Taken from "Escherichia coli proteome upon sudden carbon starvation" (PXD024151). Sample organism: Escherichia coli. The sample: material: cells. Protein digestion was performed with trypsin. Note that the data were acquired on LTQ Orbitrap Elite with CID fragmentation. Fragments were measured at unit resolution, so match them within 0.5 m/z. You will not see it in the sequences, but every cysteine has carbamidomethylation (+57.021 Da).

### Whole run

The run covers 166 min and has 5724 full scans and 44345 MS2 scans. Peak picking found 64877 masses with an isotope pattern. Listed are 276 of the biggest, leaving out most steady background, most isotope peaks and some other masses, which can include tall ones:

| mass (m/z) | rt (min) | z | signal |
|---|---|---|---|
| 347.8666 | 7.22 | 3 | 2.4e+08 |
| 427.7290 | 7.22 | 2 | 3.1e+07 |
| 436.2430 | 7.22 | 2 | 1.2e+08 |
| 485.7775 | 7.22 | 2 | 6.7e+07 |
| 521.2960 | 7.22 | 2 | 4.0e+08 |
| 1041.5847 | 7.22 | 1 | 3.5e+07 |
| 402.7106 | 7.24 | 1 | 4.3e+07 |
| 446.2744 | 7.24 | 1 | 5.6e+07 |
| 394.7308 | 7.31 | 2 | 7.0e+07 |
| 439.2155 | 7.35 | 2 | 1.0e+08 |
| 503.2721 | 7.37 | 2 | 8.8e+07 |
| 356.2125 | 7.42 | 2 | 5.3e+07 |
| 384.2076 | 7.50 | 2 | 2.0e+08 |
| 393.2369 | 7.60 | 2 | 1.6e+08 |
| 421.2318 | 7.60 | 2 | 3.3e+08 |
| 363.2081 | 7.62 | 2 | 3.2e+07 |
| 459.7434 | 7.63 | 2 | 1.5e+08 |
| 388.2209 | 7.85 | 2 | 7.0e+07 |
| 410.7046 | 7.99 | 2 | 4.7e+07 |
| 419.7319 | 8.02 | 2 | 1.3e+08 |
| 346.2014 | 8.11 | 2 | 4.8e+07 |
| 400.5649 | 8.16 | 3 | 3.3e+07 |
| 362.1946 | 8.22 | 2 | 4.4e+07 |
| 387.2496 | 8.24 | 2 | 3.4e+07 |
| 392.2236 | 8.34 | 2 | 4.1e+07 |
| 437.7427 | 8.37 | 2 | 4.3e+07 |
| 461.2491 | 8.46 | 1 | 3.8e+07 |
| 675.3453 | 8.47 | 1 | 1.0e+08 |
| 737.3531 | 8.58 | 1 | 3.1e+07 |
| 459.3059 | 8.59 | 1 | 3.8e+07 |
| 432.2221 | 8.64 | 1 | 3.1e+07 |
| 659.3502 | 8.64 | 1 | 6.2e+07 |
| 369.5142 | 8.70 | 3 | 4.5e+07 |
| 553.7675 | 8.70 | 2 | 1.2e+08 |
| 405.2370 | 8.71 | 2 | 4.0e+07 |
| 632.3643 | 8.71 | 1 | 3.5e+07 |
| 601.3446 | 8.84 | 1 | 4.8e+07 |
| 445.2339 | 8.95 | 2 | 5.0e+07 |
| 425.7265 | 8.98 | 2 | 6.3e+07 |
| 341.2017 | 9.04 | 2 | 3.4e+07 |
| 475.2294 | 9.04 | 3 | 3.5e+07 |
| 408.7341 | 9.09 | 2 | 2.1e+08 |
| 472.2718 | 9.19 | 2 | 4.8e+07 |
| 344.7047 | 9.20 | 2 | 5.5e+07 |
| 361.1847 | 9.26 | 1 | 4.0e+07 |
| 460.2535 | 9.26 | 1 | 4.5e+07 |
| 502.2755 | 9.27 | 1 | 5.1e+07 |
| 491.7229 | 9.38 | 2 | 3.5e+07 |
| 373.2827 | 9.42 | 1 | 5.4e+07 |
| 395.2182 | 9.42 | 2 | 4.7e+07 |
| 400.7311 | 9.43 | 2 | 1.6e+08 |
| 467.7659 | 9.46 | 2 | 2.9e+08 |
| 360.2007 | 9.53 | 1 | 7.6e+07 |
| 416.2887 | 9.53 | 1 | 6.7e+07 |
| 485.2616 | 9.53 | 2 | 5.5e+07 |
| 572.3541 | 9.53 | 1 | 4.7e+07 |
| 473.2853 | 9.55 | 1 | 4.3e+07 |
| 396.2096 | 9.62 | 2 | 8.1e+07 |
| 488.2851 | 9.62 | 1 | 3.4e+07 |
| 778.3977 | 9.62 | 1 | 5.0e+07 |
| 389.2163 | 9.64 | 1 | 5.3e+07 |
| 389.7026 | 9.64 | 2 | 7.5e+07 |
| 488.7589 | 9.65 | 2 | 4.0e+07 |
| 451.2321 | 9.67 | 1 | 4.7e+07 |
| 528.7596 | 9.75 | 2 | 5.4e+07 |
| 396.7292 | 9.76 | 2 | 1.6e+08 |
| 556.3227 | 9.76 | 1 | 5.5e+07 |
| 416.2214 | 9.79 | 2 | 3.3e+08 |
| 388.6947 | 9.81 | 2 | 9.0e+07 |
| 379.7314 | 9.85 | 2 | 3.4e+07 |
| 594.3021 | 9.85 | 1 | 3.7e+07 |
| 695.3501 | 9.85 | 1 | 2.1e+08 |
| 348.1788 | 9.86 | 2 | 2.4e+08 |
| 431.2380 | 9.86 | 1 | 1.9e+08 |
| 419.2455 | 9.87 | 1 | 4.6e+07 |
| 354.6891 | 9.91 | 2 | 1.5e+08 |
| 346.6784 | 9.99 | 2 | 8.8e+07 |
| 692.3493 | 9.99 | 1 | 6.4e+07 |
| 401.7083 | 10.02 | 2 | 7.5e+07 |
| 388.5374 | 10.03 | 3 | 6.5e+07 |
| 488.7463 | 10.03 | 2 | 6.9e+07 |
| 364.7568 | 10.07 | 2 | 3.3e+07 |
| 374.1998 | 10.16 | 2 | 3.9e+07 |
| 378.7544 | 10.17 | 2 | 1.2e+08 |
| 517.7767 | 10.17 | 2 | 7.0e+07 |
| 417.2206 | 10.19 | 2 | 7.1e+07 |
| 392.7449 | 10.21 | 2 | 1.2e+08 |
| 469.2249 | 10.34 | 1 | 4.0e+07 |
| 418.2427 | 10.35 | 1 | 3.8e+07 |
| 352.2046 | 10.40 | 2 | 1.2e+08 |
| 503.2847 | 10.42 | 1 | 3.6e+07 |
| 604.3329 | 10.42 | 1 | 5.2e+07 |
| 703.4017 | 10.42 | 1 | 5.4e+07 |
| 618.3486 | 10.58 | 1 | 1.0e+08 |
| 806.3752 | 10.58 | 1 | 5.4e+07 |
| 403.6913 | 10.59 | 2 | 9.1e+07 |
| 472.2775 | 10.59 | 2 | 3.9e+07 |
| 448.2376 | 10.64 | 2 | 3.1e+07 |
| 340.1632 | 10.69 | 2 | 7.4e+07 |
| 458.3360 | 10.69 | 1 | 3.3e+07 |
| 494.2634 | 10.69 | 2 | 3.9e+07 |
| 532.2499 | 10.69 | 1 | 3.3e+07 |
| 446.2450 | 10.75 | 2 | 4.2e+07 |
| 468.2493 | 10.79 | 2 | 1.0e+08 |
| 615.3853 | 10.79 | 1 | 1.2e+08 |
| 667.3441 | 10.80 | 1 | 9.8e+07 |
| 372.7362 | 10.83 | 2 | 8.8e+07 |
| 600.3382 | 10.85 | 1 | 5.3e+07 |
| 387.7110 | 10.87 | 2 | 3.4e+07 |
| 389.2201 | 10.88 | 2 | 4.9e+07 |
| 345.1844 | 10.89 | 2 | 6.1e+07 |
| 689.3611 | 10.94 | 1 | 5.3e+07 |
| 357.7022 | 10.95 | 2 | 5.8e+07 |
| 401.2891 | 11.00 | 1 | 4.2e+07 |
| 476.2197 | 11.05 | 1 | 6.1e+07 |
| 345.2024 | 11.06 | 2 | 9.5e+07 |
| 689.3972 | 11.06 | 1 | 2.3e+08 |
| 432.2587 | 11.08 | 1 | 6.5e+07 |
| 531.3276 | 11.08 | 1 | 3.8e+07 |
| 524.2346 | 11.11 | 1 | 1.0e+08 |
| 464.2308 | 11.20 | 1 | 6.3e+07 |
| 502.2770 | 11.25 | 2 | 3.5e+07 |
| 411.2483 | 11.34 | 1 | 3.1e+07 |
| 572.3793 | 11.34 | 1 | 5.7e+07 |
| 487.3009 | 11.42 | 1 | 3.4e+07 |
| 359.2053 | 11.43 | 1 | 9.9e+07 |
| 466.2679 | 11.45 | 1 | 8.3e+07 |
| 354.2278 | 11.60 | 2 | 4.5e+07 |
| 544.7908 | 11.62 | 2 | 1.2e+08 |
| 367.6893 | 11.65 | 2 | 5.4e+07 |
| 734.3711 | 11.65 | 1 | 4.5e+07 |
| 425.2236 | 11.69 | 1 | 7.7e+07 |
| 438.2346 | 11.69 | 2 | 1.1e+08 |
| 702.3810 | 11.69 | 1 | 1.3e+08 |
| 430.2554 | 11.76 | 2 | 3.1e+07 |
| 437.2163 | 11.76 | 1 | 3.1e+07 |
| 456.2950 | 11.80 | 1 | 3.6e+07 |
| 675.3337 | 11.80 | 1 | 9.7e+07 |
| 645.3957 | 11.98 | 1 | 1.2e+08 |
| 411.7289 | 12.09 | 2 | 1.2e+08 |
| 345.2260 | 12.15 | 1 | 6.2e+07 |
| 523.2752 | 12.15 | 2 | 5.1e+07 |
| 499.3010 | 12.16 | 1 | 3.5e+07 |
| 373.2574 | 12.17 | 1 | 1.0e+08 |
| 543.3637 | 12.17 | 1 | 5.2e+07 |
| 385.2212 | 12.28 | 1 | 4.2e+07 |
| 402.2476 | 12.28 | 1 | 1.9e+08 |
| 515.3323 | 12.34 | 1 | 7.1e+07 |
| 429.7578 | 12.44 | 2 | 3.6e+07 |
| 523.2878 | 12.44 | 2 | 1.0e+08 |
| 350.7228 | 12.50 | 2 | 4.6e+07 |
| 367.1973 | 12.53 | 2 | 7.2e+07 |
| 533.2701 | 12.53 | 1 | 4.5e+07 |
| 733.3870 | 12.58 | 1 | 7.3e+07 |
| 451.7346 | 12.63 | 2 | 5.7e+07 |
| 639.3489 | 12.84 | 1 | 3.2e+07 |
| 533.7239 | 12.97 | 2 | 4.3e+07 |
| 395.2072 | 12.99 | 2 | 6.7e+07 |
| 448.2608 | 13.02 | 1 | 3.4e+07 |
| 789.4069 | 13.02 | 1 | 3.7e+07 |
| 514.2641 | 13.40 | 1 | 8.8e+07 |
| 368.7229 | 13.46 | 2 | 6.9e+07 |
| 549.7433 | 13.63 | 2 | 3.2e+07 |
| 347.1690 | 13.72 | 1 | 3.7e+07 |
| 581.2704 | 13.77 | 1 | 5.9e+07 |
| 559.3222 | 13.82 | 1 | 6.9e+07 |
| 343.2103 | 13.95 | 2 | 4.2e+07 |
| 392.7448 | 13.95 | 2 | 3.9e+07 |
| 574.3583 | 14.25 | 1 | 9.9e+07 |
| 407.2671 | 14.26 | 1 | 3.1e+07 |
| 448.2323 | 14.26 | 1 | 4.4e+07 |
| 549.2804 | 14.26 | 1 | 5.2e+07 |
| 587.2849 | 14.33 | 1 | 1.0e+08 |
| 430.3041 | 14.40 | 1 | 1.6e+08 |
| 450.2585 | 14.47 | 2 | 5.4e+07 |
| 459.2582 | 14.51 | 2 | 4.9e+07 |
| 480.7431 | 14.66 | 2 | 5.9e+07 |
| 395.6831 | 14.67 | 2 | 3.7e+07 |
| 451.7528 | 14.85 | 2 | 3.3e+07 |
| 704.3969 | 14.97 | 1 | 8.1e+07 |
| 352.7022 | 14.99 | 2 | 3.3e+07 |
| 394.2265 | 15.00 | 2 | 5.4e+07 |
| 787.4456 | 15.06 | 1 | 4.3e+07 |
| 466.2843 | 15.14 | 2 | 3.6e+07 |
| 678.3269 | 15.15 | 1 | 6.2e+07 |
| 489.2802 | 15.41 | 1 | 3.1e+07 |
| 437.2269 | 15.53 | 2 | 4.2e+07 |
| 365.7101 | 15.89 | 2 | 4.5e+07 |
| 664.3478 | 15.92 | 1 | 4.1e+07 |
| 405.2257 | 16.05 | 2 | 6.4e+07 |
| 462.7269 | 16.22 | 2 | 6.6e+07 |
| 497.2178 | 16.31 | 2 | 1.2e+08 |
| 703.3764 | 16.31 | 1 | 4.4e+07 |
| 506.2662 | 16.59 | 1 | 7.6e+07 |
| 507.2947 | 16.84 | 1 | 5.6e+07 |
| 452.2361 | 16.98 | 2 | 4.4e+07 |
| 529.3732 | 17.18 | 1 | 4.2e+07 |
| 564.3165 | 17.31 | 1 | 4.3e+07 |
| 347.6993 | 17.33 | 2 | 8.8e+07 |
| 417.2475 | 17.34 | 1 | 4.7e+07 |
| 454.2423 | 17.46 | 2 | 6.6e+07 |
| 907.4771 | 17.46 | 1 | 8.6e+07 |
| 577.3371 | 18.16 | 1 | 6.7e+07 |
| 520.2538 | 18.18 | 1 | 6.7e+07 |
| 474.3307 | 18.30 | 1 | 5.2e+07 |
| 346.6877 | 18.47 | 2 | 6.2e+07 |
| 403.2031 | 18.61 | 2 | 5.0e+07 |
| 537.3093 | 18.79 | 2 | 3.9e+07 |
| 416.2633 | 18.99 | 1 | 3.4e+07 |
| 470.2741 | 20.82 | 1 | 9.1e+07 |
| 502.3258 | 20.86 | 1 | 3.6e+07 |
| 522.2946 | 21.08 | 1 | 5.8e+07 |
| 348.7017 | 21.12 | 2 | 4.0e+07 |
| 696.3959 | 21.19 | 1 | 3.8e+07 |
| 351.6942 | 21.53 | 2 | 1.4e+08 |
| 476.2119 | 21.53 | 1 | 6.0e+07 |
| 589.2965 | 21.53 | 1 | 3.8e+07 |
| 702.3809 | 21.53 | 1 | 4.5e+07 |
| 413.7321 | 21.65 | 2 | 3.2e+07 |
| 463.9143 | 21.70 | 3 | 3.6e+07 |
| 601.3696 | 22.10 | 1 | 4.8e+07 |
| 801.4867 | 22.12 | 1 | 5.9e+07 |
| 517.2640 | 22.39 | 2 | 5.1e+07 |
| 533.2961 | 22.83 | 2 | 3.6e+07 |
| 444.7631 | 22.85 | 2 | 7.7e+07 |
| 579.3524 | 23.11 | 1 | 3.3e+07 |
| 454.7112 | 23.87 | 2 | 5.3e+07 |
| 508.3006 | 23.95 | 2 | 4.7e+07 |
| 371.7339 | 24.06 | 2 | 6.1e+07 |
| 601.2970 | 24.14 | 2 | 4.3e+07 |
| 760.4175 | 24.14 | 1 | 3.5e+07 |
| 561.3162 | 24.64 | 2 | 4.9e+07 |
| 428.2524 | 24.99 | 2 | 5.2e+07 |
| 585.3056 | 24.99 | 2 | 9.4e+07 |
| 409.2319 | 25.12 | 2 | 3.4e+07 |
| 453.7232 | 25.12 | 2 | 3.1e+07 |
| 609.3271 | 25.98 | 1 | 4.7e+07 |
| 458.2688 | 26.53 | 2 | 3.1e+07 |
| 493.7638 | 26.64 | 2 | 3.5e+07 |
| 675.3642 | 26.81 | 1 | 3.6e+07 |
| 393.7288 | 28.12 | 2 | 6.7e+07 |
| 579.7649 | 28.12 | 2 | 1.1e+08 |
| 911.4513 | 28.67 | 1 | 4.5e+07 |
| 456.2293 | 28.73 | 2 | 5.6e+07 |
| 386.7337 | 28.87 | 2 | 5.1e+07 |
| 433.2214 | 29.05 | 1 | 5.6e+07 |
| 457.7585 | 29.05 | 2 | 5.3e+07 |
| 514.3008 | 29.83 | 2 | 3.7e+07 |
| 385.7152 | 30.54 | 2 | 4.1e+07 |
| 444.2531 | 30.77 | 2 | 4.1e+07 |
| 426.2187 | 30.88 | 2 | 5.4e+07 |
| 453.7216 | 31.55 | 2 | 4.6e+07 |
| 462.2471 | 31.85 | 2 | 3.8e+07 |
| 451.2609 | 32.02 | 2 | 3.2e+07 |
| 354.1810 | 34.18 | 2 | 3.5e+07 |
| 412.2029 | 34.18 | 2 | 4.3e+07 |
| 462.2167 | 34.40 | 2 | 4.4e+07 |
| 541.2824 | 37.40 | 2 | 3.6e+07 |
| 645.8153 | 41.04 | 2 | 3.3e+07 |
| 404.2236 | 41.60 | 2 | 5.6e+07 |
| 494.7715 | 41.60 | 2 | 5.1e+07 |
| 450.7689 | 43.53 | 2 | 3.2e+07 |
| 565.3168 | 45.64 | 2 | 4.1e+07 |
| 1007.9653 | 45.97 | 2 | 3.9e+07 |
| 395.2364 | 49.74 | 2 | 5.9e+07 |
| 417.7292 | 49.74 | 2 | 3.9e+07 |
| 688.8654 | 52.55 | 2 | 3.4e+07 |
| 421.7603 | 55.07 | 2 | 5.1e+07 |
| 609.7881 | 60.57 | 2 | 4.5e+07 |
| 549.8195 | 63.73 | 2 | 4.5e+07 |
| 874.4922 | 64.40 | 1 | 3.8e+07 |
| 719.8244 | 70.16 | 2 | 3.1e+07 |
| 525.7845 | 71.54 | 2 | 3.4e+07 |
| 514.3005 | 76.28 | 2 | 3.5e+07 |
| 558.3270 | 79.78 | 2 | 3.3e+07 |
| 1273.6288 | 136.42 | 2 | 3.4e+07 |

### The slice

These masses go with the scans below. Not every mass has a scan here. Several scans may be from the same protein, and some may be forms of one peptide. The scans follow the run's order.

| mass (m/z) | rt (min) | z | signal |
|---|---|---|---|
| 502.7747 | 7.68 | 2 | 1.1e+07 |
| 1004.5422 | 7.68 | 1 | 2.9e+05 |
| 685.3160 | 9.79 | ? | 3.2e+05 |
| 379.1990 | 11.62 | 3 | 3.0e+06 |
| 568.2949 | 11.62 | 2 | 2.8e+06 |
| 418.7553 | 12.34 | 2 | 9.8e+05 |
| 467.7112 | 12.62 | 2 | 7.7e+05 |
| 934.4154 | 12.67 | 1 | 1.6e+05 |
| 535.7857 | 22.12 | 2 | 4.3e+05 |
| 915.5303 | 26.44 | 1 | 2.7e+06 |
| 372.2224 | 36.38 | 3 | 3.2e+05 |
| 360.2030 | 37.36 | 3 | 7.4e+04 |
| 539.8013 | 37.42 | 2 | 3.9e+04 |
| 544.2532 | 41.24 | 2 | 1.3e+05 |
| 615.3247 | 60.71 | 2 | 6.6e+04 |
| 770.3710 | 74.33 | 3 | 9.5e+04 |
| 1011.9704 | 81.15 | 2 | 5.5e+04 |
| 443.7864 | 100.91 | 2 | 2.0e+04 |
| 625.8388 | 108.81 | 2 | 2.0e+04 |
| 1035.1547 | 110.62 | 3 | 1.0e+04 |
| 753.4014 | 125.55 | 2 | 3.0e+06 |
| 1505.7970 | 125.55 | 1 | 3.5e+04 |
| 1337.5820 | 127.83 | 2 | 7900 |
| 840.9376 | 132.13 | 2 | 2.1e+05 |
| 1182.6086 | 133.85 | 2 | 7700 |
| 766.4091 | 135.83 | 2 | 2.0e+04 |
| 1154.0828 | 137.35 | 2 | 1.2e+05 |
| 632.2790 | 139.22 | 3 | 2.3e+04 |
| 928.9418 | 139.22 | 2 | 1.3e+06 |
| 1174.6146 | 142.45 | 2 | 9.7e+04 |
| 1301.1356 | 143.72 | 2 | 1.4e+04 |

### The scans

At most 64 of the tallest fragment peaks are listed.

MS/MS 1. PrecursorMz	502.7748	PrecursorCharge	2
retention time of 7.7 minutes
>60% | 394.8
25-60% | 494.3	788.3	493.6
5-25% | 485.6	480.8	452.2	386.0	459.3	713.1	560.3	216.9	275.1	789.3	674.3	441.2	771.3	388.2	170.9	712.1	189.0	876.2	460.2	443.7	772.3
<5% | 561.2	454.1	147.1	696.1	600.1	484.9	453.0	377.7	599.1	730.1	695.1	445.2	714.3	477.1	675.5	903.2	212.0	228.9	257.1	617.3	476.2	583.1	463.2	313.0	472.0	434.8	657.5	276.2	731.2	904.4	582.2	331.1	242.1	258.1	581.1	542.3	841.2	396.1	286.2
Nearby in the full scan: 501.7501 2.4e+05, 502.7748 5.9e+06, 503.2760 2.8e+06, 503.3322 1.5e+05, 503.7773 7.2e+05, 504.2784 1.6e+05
What each peak is: {"y7++": 394.8, "y7": 788.3, "p-H2O++": 493.6, "y8++": 452.2, "y4": 459.3, "y5": 560.3, "b2": 216.9, "y2": 275.1, "y7 M+1": 789.3, "y6": 674.3, "y4-H2O": 441.2, "y7-NH3": 771.3, "y3": 388.2, "b7-H2O": 712.1, "a2": 189.0, "y4 M+1": 460.2, "y5 M+1": 561.2, "y1": 147.1, "b6-NH3": 600.1, "b6-H2O": 599.1, "b4": 445.2, "y6 M+1": 675.5, "y2-H2O": 257.1, "b6": 617.3, "b3-H2O": 313.0, "b3": 331.1, "y5-H2O": 542.3, "b8-NH3": 841.2}
Possible sequences:
  TDNNTALKK, high, 99%
Protein: Ferric uptake regulation protein (fur, P0A9B1)

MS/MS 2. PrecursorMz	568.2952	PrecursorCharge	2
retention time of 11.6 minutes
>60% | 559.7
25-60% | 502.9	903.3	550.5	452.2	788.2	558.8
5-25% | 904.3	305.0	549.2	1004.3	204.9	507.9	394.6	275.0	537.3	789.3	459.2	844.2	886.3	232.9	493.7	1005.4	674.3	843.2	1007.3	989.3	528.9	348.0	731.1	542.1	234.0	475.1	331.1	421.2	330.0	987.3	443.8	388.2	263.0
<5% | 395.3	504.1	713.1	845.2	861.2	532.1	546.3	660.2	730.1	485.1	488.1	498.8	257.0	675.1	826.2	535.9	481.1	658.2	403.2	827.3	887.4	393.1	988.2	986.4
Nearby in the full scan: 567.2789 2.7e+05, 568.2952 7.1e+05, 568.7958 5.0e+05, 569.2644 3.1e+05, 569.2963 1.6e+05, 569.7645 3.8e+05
Relative to scan 1, the neutral mass is about 131.04 Da heavier. The peaks in common include scan 1's y2, y3, y4, y6, y7, y7++ and y8++. Shifted by that mass: scan 1's b2 to 348.0 (b3 here).
What each peak is: {"y9++": 502.9, "y8": 903.3, "y8++": 452.2, "y7": 788.2, "y8 M+1": 904.3, "y9": 1004.3, "a2": 204.9, "y7++": 394.6, "y2": 275.0, "y7 M+1": 789.3, "y4": 459.2, "b8-NH3": 844.2, "y8-NH3": 886.3, "b2": 232.9, "y9-H2O++": 493.7, "y9 M+1": 1005.4, "y6": 674.3, "b8-H2O": 843.2, "b9": 989.3, "b3": 348.0, "b7-NH3": 731.1, "y5-H2O": 542.1, "b3-H2O": 330.0, "y9-NH3": 987.3, "y3": 388.2, "b8-NH3 M+1": 845.2, "b8": 861.2, "b7-H2O": 730.1, "y2-H2O": 257.0, "y6 M+1": 675.1, "y8-NH3 M+1": 887.4, "y9-NH3 M+1": 988.2, "y9-H2O": 986.4}
Possible sequences:
  MTDNNTALKK, high, 99%
Protein: Ferric uptake regulation protein (fur, P0A9B1)

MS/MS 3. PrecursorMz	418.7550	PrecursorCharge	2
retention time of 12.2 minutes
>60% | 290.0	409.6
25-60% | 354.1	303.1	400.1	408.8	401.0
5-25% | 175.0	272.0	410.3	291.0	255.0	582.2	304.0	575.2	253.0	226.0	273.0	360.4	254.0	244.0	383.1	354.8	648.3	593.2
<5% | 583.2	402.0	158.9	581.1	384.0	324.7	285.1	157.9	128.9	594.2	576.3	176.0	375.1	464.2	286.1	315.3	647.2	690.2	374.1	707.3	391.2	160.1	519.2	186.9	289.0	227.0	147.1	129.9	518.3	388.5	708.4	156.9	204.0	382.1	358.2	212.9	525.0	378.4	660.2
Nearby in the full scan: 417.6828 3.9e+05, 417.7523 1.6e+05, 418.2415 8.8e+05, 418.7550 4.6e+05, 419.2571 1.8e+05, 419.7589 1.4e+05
What each peak is: {"p-H2O++": 409.6, "y6++": 354.1, "b5-H2O": 575.2, "y2-H2O": 226.0, "y2": 244.0, "b3": 383.1, "y1-H2O": 128.9}
Possible sequences:
  EPRPLPK, fairly high, 90%
Protein: Thymidylate synthase (thyA, P0A886)

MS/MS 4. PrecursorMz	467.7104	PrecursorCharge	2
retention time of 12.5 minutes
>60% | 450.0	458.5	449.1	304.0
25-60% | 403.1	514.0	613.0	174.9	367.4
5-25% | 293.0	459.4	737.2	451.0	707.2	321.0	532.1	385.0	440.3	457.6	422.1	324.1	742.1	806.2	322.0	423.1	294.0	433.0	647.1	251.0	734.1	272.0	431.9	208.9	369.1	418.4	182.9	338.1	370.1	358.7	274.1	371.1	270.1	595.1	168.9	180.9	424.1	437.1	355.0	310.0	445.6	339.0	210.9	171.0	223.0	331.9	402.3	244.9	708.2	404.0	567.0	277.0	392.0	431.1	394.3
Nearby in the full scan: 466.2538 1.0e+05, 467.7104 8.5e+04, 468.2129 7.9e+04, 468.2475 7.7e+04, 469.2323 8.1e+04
What each peak is: {"p-H2O++": 458.5, "y2": 304.0, "y3": 403.1, "b5-H2O": 514.0, "b6-H2O": 613.0, "y1": 174.9, "y4 or b5": 532.1, "b4-H2O": 385.0, "y5++": 324.1, "b7-H2O": 742.1, "y5": 647.1, "y6": 734.1, "b2-H2O": 182.9, "b3-H2O": 270.1, "y3 M+1": 404.0}
Possible sequences:
  EASDEVER, high, 99%
Protein: tRNA modification GTPase MnmE (mnmE, Q8XB41)

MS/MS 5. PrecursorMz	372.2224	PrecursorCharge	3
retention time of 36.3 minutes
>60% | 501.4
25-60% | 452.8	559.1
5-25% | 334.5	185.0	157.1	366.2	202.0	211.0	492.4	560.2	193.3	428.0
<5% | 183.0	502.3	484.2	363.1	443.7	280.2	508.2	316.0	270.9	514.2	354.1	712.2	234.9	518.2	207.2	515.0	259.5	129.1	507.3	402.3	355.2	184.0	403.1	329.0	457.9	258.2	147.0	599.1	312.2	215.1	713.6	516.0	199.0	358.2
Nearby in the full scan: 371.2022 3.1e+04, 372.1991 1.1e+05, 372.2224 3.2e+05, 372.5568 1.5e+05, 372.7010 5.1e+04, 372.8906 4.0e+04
What each peak is: {"y9++": 501.4, "y8++": 452.8, "y9+++": 334.5, "b3++": 157.1, "p-H2O+++": 366.2, "b2": 211.0, "y4": 518.2}
Possible sequences:
  LPTLTADQKK, high, 99%
Protein: Uncharacterized protein YiaF (yiaF, P0ADK2)

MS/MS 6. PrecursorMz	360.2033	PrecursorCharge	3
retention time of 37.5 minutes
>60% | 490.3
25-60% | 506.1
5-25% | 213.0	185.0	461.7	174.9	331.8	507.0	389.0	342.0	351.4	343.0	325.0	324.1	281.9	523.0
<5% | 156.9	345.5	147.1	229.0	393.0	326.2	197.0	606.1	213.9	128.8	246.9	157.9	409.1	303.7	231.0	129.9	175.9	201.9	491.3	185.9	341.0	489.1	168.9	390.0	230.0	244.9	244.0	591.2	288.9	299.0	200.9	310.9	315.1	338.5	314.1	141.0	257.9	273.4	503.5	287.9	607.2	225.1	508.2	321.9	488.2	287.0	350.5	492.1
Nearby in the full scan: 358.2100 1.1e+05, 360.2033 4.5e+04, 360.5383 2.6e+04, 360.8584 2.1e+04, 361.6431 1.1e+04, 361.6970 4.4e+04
What each peak is: {"y8++": 490.3, "y7++": 461.7, "y3": 389.0, "b2": 156.9, "y1": 147.1, "y3 M+1": 390.0}
Possible sequences:
  VGDRYVLEK, high, 99%
Protein: Phosphoglucosamine mutase (glmM, P31120)

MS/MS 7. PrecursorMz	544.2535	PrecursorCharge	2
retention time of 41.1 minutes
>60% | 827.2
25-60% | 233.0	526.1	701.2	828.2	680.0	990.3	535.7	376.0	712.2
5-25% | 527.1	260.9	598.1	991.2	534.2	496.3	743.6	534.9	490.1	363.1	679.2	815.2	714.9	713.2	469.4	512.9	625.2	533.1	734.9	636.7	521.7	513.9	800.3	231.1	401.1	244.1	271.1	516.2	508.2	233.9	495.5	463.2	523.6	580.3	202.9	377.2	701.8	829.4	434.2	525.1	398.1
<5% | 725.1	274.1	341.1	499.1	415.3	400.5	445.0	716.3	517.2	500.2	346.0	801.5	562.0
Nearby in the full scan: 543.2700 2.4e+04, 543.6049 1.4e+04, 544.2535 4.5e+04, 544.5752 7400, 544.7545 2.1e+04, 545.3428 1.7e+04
What each peak is: {"y7": 827.2, "a2": 233.0, "y4": 526.1, "y7 M+1": 828.2, "y8": 990.3, "b3": 376.0, "y6": 712.2, "b2": 260.9, "y8 M+1": 991.2, "y3": 363.1, "y6 M+1": 713.2, "y5": 625.2, "y4-H2O": 508.2, "b4": 463.2, "b3 M+1": 377.2, "b6": 725.1, "b4-H2O": 445.0, "y3-NH3": 346.0, "b5": 562.0}
Possible sequences:
  PYDSVYSEK, high, 99%
Protein: Putrescine export system permease protein SapC (sapC, P0AGH5)

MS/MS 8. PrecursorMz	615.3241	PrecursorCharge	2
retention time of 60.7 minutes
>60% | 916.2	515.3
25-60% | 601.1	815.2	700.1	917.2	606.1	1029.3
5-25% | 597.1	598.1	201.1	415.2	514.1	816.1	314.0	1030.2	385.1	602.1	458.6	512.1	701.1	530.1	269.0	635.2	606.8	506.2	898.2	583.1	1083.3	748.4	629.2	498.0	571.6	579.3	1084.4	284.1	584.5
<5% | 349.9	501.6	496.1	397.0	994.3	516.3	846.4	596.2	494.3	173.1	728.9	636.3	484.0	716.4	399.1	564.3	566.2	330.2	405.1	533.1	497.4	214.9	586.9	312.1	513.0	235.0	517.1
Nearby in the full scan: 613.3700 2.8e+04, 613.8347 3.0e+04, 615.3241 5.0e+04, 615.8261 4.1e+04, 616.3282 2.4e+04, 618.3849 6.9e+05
What each peak is: {"y8": 916.2, "y9++": 515.3, "y5": 601.1, "y7": 815.2, "y6": 700.1, "y8 M+1": 917.2, "p-H2O++": 606.1, "y9": 1029.3, "b2": 201.1, "b4": 415.2, "y4": 514.1, "y7 M+1": 816.1, "b3": 314.0, "y9 M+1": 1030.2, "y3": 385.1, "y5 M+1": 602.1, "y8++": 458.6, "b5-H2O": 512.1, "y6 M+1": 701.1, "b5": 530.1, "y9-H2O++": 506.2, "y8-H2O": 898.2, "y5-H2O": 583.1, "b10": 1083.3, "b6": 629.2, "y10++": 571.6, "b10 M+1": 1084.4, "y2": 284.1, "y4-H2O": 496.1, "b4-H2O": 397.0, "a2": 173.1, "b7": 716.4, "b5-H2O M+1": 513.0}
Possible sequences:
  SLITDVSETHK, high, 99%
Protein: Ribonuclease D (rnd, P09155)

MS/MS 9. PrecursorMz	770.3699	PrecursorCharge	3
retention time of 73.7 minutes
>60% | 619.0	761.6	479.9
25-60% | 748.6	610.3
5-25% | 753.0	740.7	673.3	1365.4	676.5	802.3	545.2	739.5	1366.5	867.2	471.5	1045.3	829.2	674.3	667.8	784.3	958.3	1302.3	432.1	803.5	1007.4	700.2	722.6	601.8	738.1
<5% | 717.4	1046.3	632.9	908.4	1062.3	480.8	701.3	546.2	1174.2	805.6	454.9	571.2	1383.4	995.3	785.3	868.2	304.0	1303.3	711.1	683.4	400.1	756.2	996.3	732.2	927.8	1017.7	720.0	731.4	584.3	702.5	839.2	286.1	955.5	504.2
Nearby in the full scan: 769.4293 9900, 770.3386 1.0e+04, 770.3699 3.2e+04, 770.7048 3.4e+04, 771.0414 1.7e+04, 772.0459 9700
What each peak is: {"y9++": 479.9, "b15++ or b22+++": 740.7, "b14++": 676.5, "y10": 1045.3, "y8": 829.2, "y9": 958.3, "y13": 1302.3, "b10": 1007.4, "y7": 700.2, "y10 M+1": 1046.3, "b13++": 632.9, "b9": 908.4, "y11": 1174.2, "y6": 571.2, "y13 M+1": 1303.3, "b4": 400.1, "b6": 584.3, "y6++": 286.1, "y19++": 955.5}
Possible sequences:
  TGKLPSPQVVGAESEEEDASHAA, high, 99%
Protein: Uncharacterized protein YebG (yebG, P0ACZ1)

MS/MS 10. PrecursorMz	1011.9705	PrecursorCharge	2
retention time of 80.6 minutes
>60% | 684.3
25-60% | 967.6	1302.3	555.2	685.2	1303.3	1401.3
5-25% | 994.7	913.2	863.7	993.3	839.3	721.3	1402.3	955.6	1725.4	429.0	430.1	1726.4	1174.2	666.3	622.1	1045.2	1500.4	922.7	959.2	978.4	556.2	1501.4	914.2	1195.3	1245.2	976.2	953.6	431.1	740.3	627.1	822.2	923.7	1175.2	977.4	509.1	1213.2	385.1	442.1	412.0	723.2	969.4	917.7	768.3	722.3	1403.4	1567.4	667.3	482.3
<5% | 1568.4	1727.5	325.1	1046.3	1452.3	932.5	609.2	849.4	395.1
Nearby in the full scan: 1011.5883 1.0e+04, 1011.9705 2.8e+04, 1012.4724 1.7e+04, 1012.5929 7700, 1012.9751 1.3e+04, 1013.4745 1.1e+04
Against scan 9, the neutral mass is about 286.16 Da lighter. Recurring here: that scan's y10, y11, y13 and y19++. Moved by the same mass: that scan's b9 to 622.1 (b6 here), b10 to 721.3 (b7 here).
What each peak is: {"b19++": 967.6, "y13": 1302.3, "y13 M+1": 1303.3, "y14": 1401.3, "b7": 721.3, "y14 M+1": 1402.3, "y19++": 955.6, "y17 or b17": 1725.4, "y11": 1174.2, "b6": 622.1, "y10": 1045.2, "y15": 1500.4, "b18-H2O++": 922.7, "b10": 978.4, "y15 M+1": 1501.4, "y12": 1245.2, "y11 M+1": 1175.2, "y4": 385.1, "b7 M+1": 722.3, "b15": 1567.4, "b15 M+1": 1568.4, "y10 M+1": 1046.3, "b14": 1452.3, "b4": 395.1}
Possible sequences:
  LPSPQVVGAESEEEDASHAA, high, 99%
Protein: Uncharacterized protein YebG (yebG, P0ACZ1)

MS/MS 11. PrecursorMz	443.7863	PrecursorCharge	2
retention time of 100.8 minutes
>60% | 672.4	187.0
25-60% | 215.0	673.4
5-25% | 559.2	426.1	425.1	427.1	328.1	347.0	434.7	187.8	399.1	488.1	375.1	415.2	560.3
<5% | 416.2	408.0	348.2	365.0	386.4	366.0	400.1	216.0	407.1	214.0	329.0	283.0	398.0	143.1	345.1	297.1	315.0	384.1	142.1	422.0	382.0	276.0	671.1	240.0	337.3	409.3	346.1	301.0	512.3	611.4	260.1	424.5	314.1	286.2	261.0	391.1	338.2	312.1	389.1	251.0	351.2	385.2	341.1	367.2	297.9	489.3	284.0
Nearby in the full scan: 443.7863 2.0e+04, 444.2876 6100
What each peak is: {"y6": 672.4, "a2": 187.0, "b2": 215.0, "y6 M+1": 673.4, "y5": 559.2, "b3": 328.1, "p-H2O++": 434.7, "b4": 399.1, "y4": 488.1, "y3": 375.1, "y5 M+1": 560.3, "y2": 276.0, "y4 M+1": 489.3}
Possible sequences:
  TLLALVEK, fairly high, 85%
  TLLAVEIK, very low, 10%
The evidence is split between these peptides.
Protein: Ribonuclease D (rnd, P09155)

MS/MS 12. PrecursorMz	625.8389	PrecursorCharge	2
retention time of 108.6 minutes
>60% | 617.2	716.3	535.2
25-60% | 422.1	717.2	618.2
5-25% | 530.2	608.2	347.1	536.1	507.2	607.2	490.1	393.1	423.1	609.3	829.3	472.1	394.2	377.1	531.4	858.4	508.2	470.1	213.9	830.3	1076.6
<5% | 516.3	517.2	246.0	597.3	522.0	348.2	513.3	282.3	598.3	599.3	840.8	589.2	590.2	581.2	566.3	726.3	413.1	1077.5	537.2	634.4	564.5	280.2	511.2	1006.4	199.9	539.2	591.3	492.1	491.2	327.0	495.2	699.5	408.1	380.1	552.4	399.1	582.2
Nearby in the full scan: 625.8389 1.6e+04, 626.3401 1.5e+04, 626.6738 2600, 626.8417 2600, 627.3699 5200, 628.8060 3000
What each peak is: {"y5": 617.2, "y6": 716.3, "b5": 535.2, "b4": 422.1, "y6 M+1": 717.2, "y5 M+1": 618.2, "y4": 530.2, "b5 M+1": 536.1, "a5": 507.2, "y3": 393.1, "b4 M+1": 423.1, "y7": 829.3, "y8++": 472.1, "y4 M+1": 531.4, "b8": 858.4, "y7 M+1": 830.3, "b10": 1076.6, "y2": 246.0, "b10 M+1": 1077.5, "b6": 634.4}
Possible sequences:
  (pyro)-QPVNIVSHFAR, high, 99%
Protein: Alanine racemase, biosynthetic (alr, P0A6B4)

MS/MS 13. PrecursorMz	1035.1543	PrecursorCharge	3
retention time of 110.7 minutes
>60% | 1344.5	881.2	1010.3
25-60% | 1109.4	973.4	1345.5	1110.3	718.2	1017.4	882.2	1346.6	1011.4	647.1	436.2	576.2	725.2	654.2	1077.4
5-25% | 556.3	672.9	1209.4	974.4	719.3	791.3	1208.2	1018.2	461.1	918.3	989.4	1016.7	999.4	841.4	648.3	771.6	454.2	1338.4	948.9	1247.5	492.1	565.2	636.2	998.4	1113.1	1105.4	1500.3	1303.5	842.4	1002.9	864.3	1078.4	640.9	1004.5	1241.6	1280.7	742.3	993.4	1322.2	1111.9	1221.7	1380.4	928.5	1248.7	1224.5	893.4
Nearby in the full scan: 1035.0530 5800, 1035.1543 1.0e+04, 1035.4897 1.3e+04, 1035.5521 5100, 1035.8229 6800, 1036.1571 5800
What each peak is: {"y8": 881.2, "y9": 1010.3, "y10": 1109.4, "y10 M+1": 1110.3, "y7": 718.2, "y8 M+1": 882.2, "y9 M+1": 1011.4, "y6": 647.1, "y5": 576.2, "b9": 1077.4, "y7 M+1": 719.3, "b6": 791.3, "y4": 461.1, "y6 M+1": 648.3, "y23++": 1303.5, "y8-NH3 or a7": 864.3, "b9 M+1": 1078.4, "b23++": 1322.2, "b19++": 1111.9, "y22++": 1221.7}
Possible sequences:
  (pyro)-QKVCYETGKPAQTEYEVVEYAADNTAR, high, 99%
Protein: Dual-specificity RNA pseudouridine synthase RluA (rluA, Q8XA10)

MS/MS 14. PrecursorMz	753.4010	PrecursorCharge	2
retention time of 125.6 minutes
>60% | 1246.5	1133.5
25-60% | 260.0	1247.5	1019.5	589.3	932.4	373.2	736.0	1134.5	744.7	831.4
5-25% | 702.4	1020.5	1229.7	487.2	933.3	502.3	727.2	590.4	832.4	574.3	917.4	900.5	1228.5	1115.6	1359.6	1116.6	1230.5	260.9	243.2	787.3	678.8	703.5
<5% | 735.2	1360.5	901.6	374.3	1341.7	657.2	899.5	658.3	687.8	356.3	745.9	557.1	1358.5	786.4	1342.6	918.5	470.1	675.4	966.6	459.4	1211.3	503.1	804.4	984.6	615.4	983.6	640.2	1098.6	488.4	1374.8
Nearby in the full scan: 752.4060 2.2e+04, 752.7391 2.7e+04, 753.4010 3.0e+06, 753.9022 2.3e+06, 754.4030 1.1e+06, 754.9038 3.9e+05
What each peak is: {"b11 or y11": 1246.5, "y10": 1133.5, "b2 or y2": 260.0, "y9": 1019.5, "y5": 589.3, "y8": 932.4, "y3 or b3": 373.2, "y10 M+1": 1134.5, "p-H2O++": 744.7, "y7": 831.4, "y6": 702.4, "y9 M+1": 1020.5, "y11-NH3": 1229.7, "b4": 487.2, "y8 M+1": 933.3, "y4": 502.3, "y5 M+1": 590.4, "y7 M+1": 832.4, "b5": 574.3, "b8": 917.4, "b11-H2O": 1228.5, "b12": 1359.6, "y11-NH3 M+1": 1230.5, "b7-NH3": 787.3, "y12-H2O++": 678.8, "y6 M+1": 703.5, "b12 M+1": 1360.5, "b12-H2O": 1341.7, "b6-H2O": 657.2, "y12++": 687.8, "b5-NH3": 557.1, "b7-H2O": 786.4, "b8 M+1": 918.5, "b4-NH3": 470.1, "y4 M+1": 503.1, "b7": 804.4, "b4 M+1": 488.4, "y12": 1374.8}
Possible sequences:
  MQLNSTEISELIK, high, 99%
Protein: ATP synthase subunit alpha (atpA, P0ABB2)

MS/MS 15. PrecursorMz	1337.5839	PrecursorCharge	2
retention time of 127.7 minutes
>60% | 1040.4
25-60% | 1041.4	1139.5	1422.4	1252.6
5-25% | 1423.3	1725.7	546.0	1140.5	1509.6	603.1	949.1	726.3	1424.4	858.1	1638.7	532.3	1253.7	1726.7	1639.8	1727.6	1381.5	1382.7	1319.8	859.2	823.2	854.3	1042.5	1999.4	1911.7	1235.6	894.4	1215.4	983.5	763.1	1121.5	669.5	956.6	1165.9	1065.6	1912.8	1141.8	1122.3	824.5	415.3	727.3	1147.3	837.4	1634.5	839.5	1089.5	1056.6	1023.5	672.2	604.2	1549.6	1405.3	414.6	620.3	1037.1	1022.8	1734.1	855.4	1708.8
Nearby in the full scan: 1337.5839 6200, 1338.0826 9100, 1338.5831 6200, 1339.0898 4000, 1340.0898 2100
What each peak is: {"y9": 1040.4, "y9 M+1": 1041.4, "y10": 1139.5, "b12": 1422.4, "y11": 1252.6, "b12 M+1": 1423.3, "y15": 1725.7, "b5": 546.0, "y10 M+1": 1140.5, "y13": 1509.6, "b6": 603.1, "b8": 949.1, "y6": 726.3, "y14": 1638.7, "y4": 532.3, "y11 M+1": 1253.7, "y15 M+1": 1726.7, "y14 M+1": 1639.8, "y12": 1381.5, "y12 M+1": 1382.7, "y7": 854.3, "y16": 1911.7, "y11-NH3": 1235.6, "y8": 983.5, "b7": 763.1, "y10-H2O": 1121.5, "y5": 669.5, "y16++": 956.6, "y20++": 1165.9, "y16 M+1": 1912.8, "y6 M+1": 727.3, "b10-H2O": 1147.3, "y7-NH3": 837.4, "b14": 1634.5, "y9-NH3": 1023.5, "b6 M+1": 604.2, "b12-NH3": 1405.3, "y7 M+1": 855.4, "y15-NH3": 1708.8}
Possible sequences:
  (pyro)-QTMAMGCWSEQELVGEQGHWQAK, high, 99%
Protein: UDP-N-acetylmuramate--L-alanyl-gamma-D-glutamyl-meso-2,6-diaminoheptandioate ligase (mpl, P37773)

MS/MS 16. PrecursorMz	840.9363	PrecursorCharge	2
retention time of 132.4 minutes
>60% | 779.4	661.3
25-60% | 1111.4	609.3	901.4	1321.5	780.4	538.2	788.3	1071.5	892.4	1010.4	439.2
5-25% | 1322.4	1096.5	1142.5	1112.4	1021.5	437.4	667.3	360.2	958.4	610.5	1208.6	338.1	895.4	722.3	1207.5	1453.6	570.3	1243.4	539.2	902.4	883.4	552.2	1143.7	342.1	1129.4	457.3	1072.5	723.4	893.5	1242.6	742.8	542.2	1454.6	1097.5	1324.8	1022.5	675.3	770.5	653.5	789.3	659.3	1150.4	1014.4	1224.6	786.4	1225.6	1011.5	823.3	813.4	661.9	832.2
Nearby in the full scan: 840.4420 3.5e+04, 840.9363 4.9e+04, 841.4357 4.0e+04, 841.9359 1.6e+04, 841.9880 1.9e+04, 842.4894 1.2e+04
What each peak is: {"y7": 779.4, "y5": 609.3, "b8": 901.4, "y7 M+1": 780.4, "y4": 538.2, "b7": 788.3, "b10": 1071.5, "y8": 892.4, "b11": 1142.5, "y9": 1021.5, "b9": 958.4, "y5 M+1": 610.5, "y2": 338.1, "y6": 722.3, "y11": 1207.5, "y13": 1453.6, "b12": 1243.4, "y4 M+1": 539.2, "b8 M+1": 902.4, "b8-H2O": 883.4, "b3": 342.1, "b10 M+1": 1072.5, "y8 M+1": 893.5, "y13 M+1": 1454.6, "y9 M+1": 1022.5, "b7 M+1": 789.3, "b6": 659.3, "y10": 1150.4}
Possible sequences:
  LIDMGEEIGLATVYR selected as M+1, fairly high, 90%
Protein: Ferric uptake regulation protein (fur, P0A9B1)

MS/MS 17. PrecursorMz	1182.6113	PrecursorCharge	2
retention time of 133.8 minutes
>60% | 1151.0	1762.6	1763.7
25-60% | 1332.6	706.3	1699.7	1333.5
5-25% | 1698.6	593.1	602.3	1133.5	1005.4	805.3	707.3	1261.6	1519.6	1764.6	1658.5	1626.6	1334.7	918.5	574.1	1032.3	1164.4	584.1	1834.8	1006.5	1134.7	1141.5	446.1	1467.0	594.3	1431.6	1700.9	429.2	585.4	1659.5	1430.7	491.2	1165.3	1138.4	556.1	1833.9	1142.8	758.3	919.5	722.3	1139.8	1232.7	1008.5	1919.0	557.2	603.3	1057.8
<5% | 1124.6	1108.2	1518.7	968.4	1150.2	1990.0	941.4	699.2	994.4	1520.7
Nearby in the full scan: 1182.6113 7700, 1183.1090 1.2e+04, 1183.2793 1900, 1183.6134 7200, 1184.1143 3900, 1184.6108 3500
What each peak is: {"y16": 1762.6, "y16 M+1": 1763.7, "y12": 1332.6, "y6": 706.3, "y12 M+1": 1333.5, "y5": 593.1, "b5": 602.3, "y10": 1133.5, "y9": 1005.4, "y7": 805.3, "y6 M+1": 707.3, "y11": 1261.6, "y8": 918.5, "a5": 574.1, "b9": 1032.3, "b5-H2O": 584.1, "y9 M+1": 1006.5, "y4": 446.1, "y5 M+1": 594.3, "y13": 1431.6, "y17": 1833.9, "y8 M+1": 919.5, "b17": 1919.0, "b5 M+1": 603.3, "y14": 1518.7, "b18": 1990.0, "b6": 699.2}
Possible sequences:
  (pyro)-QKQYAPM(ox)SVAQQSLVLFAAER, high, 99%
Protein: ATP synthase subunit alpha (atpA, P0ABB2)

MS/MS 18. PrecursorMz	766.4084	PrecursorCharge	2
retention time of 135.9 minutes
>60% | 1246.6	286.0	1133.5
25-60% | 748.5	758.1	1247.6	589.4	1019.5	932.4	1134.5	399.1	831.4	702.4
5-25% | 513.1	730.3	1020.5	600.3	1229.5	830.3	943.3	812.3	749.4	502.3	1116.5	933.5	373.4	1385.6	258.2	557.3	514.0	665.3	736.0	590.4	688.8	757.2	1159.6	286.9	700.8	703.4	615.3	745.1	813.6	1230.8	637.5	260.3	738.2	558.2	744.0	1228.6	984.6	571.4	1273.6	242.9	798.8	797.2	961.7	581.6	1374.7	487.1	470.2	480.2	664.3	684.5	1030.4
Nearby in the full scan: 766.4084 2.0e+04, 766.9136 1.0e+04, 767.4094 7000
Relative to scan 14, this peptide measures about 26.01 Da heavier. Recurring here: that scan's y4, y5, y6, y7, y8, y9, y10 and y12. Shifted by that mass: scan 14's b4 to 513.1, b5 to 600.3, b7 to 830.3, b8 to 943.3, b12 to 1385.6.
What each peak is: {"y11": 1246.6, "b2": 286.0, "y10": 1133.5, "y11 M+1": 1247.6, "y5": 589.4, "y9": 1019.5, "y8": 932.4, "y10 M+1": 1134.5, "b3": 399.1, "y7": 831.4, "y6": 702.4, "b4": 513.1, "y9 M+1": 1020.5, "b5": 600.3, "y11-NH3": 1229.5, "b7": 830.3, "b8": 943.3, "b7-H2O": 812.3, "y4": 502.3, "y10-NH3": 1116.5, "y8 M+1": 933.5, "y3": 373.4, "b12": 1385.6, "b4 M+1": 514.0, "y5 M+1": 590.4, "p-H2O++": 757.2, "y6 M+1": 703.4, "y2": 260.3, "y11-H2O": 1228.6, "y5-H2O": 571.4, "y12": 1374.7, "b9": 1030.4}
Possible sequences:
  (+26)-MQLNSTEISELIK, medium, 80%
Protein: ATP synthase subunit alpha (atpA, P0ABB2), if the peptide is right

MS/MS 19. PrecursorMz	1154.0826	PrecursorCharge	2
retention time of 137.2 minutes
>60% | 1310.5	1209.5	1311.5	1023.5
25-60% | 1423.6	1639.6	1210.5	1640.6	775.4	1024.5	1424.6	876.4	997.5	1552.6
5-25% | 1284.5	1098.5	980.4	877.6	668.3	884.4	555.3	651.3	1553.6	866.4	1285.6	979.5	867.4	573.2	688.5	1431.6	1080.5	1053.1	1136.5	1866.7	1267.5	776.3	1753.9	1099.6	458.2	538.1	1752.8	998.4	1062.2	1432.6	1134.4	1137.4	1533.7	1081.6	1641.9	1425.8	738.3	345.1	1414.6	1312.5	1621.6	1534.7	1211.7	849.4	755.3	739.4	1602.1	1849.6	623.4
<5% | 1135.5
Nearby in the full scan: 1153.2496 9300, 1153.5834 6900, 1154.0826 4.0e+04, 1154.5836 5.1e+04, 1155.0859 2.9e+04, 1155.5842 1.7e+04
What each peak is: {"y12": 1310.5, "y11": 1209.5, "y12 M+1": 1311.5, "y9": 1023.5, "y13": 1423.6, "y15": 1639.6, "y11 M+1": 1210.5, "y15 M+1": 1640.6, "y7": 775.4, "y9 M+1": 1024.5, "y13 M+1": 1424.6, "y8": 876.4, "b9": 997.5, "y14": 1552.6, "b12": 1284.5, "b10": 1098.5, "b9-NH3": 980.4, "y8 M+1": 877.6, "b6": 668.3, "b8": 884.4, "b5 or y5-H2O": 555.3, "b6-NH3": 651.3, "y14 M+1": 1553.6, "b8-H2O": 866.4, "b12 M+1": 1285.6, "b9-H2O": 979.5, "y5": 573.2, "y6": 688.5, "b13": 1431.6, "b10-H2O": 1080.5, "y19-H2O++": 1053.1, "y17": 1866.7, "b12-NH3": 1267.5, "y7 M+1": 776.3, "y16 M+1": 1753.9, "b10 M+1": 1099.6, "y4": 458.2, "b5-NH3": 538.1, "y16": 1752.8, "b9 M+1": 998.4, "y19++": 1062.2, "b13 M+1": 1432.6, "y10-H2O": 1134.4, "b7-NH3": 738.3, "y3": 345.1, "b13-NH3": 1414.6, "y15-H2O": 1621.6, "b7": 755.3, "b17": 1849.6}
Possible sequences:
  LAQQNLSEITGEFTSDDLLGR, high, 99%
Protein: tRNA modification GTPase MnmE (mnmE, Q8XB41)

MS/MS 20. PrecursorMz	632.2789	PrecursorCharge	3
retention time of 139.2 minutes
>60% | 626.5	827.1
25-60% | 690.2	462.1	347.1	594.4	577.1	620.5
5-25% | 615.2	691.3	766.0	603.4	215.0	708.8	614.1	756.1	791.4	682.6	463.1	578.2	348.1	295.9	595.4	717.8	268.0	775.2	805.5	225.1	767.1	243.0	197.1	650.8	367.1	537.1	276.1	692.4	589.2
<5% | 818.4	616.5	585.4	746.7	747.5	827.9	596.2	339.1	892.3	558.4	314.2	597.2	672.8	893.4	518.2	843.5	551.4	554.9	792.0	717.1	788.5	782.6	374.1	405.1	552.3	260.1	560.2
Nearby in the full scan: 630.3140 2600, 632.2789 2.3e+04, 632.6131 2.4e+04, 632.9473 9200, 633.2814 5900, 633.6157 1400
What each peak is: {"p-H2O+++": 626.5, "y15++": 827.1, "y6": 690.2, "y4": 462.1, "y3": 347.1, "b11-H2O++": 594.4, "y5": 577.1, "y6 M+1": 691.3, "b14-H2O++": 766.0, "b11++": 603.4, "a2": 215.0, "y13++": 756.1, "y14++": 791.4, "y12++": 682.6, "y4 M+1": 463.1, "y5 M+1": 578.2, "b3-H2O": 295.9, "b13++": 717.8, "b14++": 775.2, "b2": 243.0, "b4-H2O": 367.1, "y2": 276.1, "b3": 314.2, "y5-NH3": 560.2}
Possible sequences:
  ELAAFSQFASDLDDATR with a calcium ion in place of two protons (+37.947 Da); the site is not settled, fairly high, 90%
Protein: ATP synthase subunit alpha (atpA, P0ABB2)

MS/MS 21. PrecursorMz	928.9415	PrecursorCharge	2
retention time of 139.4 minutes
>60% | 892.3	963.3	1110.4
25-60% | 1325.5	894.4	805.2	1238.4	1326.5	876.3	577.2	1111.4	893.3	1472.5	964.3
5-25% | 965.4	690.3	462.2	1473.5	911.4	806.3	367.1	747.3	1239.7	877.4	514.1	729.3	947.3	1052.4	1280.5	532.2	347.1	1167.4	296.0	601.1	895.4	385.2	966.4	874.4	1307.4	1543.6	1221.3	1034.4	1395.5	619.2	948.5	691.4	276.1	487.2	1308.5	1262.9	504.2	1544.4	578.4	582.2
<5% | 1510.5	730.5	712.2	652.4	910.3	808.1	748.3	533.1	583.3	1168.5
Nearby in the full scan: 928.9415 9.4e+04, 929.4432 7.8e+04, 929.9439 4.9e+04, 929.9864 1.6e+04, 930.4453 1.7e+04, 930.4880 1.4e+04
Compared with scan 20, the neutral mass is about 37.95 Da lighter. Recurring here: scan 20's y2, y3, y4, y5 and y6.
What each peak is: {"y8": 892.3, "y9": 963.3, "y10": 1110.4, "y12": 1325.5, "b8": 894.4, "y7": 805.2, "y11": 1238.4, "y12 M+1": 1326.5, "b8-H2O": 876.3, "y5": 577.2, "y10 M+1": 1111.4, "y8 M+1": 893.3, "y13": 1472.5, "y9 M+1": 964.3, "b9": 965.4, "y6": 690.3, "y4": 462.2, "y13 M+1": 1473.5, "y7 M+1": 806.3, "b4-H2O": 367.1, "b7": 747.3, "b5-H2O": 514.1, "b7-H2O": 729.3, "b9-H2O": 947.3, "b10": 1052.4, "b12": 1280.5, "b5": 532.2, "y3": 347.1, "b11": 1167.4, "b3-H2O": 296.0, "b6-H2O": 601.1, "b8 M+1": 895.4, "b4": 385.2, "b9 M+1": 966.4, "y8-H2O": 874.4, "y12-H2O": 1307.4, "y14": 1543.6, "b10-H2O": 1034.4, "b13": 1395.5, "b6": 619.2, "y6 M+1": 691.4, "y2": 276.1, "a5": 504.2, "y14 M+1": 1544.4, "b14": 1510.5, "b7-H2O M+1": 730.5, "b7 M+1": 748.3, "b5 M+1": 533.1, "b11 M+1": 1168.5}
Possible sequences:
  ELAAFSQFASDLDDATR, high, 99%
Protein: ATP synthase subunit alpha (atpA, P0ABB2)

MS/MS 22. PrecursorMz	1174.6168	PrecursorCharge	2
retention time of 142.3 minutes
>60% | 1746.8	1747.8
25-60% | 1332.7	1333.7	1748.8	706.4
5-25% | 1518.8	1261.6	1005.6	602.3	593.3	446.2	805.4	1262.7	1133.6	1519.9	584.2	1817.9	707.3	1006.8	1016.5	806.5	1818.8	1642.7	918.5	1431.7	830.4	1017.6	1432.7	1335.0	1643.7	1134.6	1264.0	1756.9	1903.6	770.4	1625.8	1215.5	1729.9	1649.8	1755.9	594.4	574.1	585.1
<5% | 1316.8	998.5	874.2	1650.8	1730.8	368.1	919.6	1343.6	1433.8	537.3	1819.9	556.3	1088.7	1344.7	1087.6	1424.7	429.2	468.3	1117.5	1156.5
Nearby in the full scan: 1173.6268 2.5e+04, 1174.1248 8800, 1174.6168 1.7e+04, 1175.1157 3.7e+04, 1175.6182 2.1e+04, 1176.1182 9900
Compared with scan 17, this peptide measures about 15.99 Da lighter. Shared peaks include that scan's y7, y8, y9, y10, y11, y12, y13 and y14. Shifted by that mass: that scan's b9 to 1016.5, y16 to 1746.8, y17 to 1817.9.
What each peak is: {"y16": 1746.8, "y16 M+1": 1747.8, "y12": 1332.7, "y12 M+1": 1333.7, "y6": 706.4, "y14": 1518.8, "y11": 1261.6, "y9": 1005.6, "b5": 602.3, "y5": 593.3, "y4": 446.2, "y7": 805.4, "y11 M+1": 1262.7, "y10": 1133.6, "y14 M+1": 1519.9, "b5-H2O": 584.2, "y17": 1817.9, "y6 M+1": 707.3, "b9": 1016.5, "y17 M+1": 1818.8, "b15": 1642.7, "y8": 918.5, "y13": 1431.7, "b7": 830.4, "b9 M+1": 1017.6, "y13 M+1": 1432.7, "b15 M+1": 1643.7, "y10 M+1": 1134.6, "b16 M+1": 1756.9, "b15-NH3": 1625.8, "b11": 1215.5, "y16-NH3": 1729.9, "y15": 1649.8, "b16": 1755.9, "y5 M+1": 594.4, "a5": 574.1, "b9-H2O": 998.5, "y16++": 874.2, "y15 M+1": 1650.8, "y16-NH3 M+1": 1730.8, "b3": 368.1, "y8 M+1": 919.6, "b12": 1343.6, "b12 M+1": 1344.7, "b10": 1087.6, "y4-NH3": 429.2}
Possible sequences:
  (pyro)-QKQYAPMSVAQQSLVLFAAER, high, 99%
Protein: ATP synthase subunit alpha (atpA, P0ABB2)

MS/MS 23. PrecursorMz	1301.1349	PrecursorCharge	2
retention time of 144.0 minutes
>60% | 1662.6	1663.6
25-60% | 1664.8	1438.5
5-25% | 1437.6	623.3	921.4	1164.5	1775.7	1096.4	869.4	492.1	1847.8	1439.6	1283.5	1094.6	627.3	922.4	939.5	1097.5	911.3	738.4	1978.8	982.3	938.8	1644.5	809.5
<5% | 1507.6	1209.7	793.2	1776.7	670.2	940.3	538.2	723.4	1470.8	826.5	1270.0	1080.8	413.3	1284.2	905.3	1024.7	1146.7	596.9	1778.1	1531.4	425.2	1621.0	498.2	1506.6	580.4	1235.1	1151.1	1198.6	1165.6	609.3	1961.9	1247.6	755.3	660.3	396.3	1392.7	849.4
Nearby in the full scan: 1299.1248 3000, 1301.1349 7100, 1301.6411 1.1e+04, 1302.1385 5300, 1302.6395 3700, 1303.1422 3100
What each peak is: {"y14": 1662.6, "y14 M+1": 1663.6, "y12": 1437.6, "y5 or b6-NH3": 623.3, "b9-H2O": 921.4, "b11": 1164.5, "y15": 1775.7, "y9": 1096.4, "y7": 869.4, "y4": 492.1, "y19++": 1094.6, "b9": 939.5, "y9 M+1": 1097.5, "a9": 911.3, "b18": 1978.8, "y8": 982.3, "y14-H2O": 1644.5, "y10": 1209.7, "y15 M+1": 1776.7, "b9 M+1": 940.3, "b8": 826.5, "y20++": 1151.1, "b11 M+1": 1165.6, "b7": 755.3, "b4-H2O": 396.3, "b13": 1392.7}
Possible sequences:
  AQTLPEDALPQPMLNLMDMPGYR, high, 99%
Protein: Ribonuclease D (rnd, P09155)

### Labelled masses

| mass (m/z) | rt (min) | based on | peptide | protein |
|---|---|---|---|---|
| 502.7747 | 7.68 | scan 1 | TDNNTALKK | fur |
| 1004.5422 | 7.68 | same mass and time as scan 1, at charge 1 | TDNNTALKK | fur |
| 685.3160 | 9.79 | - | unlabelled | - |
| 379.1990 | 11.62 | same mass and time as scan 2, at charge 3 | MTDNNTALKK | fur |
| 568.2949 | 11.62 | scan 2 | MTDNNTALKK | fur |
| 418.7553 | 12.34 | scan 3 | EPRPLPK | thyA |
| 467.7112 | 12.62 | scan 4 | EASDEVER | mnmE |
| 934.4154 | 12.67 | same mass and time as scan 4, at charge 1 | EASDEVER | mnmE |
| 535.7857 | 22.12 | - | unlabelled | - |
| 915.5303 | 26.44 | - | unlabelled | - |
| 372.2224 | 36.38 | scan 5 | LPTLTADQKK | yiaF |
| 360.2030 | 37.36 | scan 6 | VGDRYVLEK | glmM |
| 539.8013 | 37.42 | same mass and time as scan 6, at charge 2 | VGDRYVLEK | glmM |
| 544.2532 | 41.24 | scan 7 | PYDSVYSEK | sapC |
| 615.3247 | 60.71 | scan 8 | SLITDVSETHK | rnd |
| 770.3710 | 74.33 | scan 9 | TGKLPSPQVVGAESEEEDASHAA | yebG |
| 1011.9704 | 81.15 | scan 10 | LPSPQVVGAESEEEDASHAA | yebG |
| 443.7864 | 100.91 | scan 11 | TLLALVEK | rnd |
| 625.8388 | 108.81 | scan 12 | (pyro)-QPVNIVSHFAR | alr |
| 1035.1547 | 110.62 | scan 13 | (pyro)-QKVCYETGKPAQTEYEVVEYAADNTAR | rluA |
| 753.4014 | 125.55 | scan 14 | MQLNSTEISELIK | atpA |
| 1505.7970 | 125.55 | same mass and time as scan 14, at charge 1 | MQLNSTEISELIK | atpA |
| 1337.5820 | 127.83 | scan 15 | (pyro)-QTMAMGCWSEQELVGEQGHWQAK | mpl |
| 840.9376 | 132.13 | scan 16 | LIDMGEEIGLATVYR selected as M+1 | fur |
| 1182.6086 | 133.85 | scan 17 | (pyro)-QKQYAPM(ox)SVAQQSLVLFAAER | atpA |
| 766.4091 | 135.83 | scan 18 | (+26)-MQLNSTEISELIK (uncertain) | atpA, if the peptide is right |
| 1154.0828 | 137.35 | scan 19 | LAQQNLSEITGEFTSDDLLGR | mnmE |
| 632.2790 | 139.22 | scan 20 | ELAAFSQFASDLDDATR, carrying a calcium ion in place of two protons (+37.947 Da) at an undetermined site | atpA |
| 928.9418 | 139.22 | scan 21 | ELAAFSQFASDLDDATR | atpA |
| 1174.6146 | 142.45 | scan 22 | (pyro)-QKQYAPMSVAQQSLVLFAAER | atpA |
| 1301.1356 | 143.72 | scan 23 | AQTLPEDALPQPMLNLMDMPGYR | rnd |

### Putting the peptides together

- Scans 1, 2 and 16: 3 peptides of Ferric uptake regulation protein (fur, P0A9B1). These scans cover residues 1-10 and 43-57 of its 148 residues.
- Scans 4 and 19: 2 peptides of tRNA modification GTPase MnmE (mnmE, Q8XB41). These scans cover residues 276-283 and 425-445 of its 454 residues.
- Scans 8, 11 and 23: 3 peptides of Ribonuclease D (rnd, P09155). These scans cover residues 274-304 and 312-322 of its 375 residues.
- Scans 9 and 10: 2 peptides of Uncharacterized protein YebG (yebG, P0ACZ1). These scans cover residues 74-96 of its 96 residues.
- Scans 14, 17, 20, 21 and 22: 3 peptides of ATP synthase subunit alpha (atpA, P0ABB2). These scans cover residues 1-13, 402-418 and 433-453 of its 513 residues. Scan 18 may belong here too.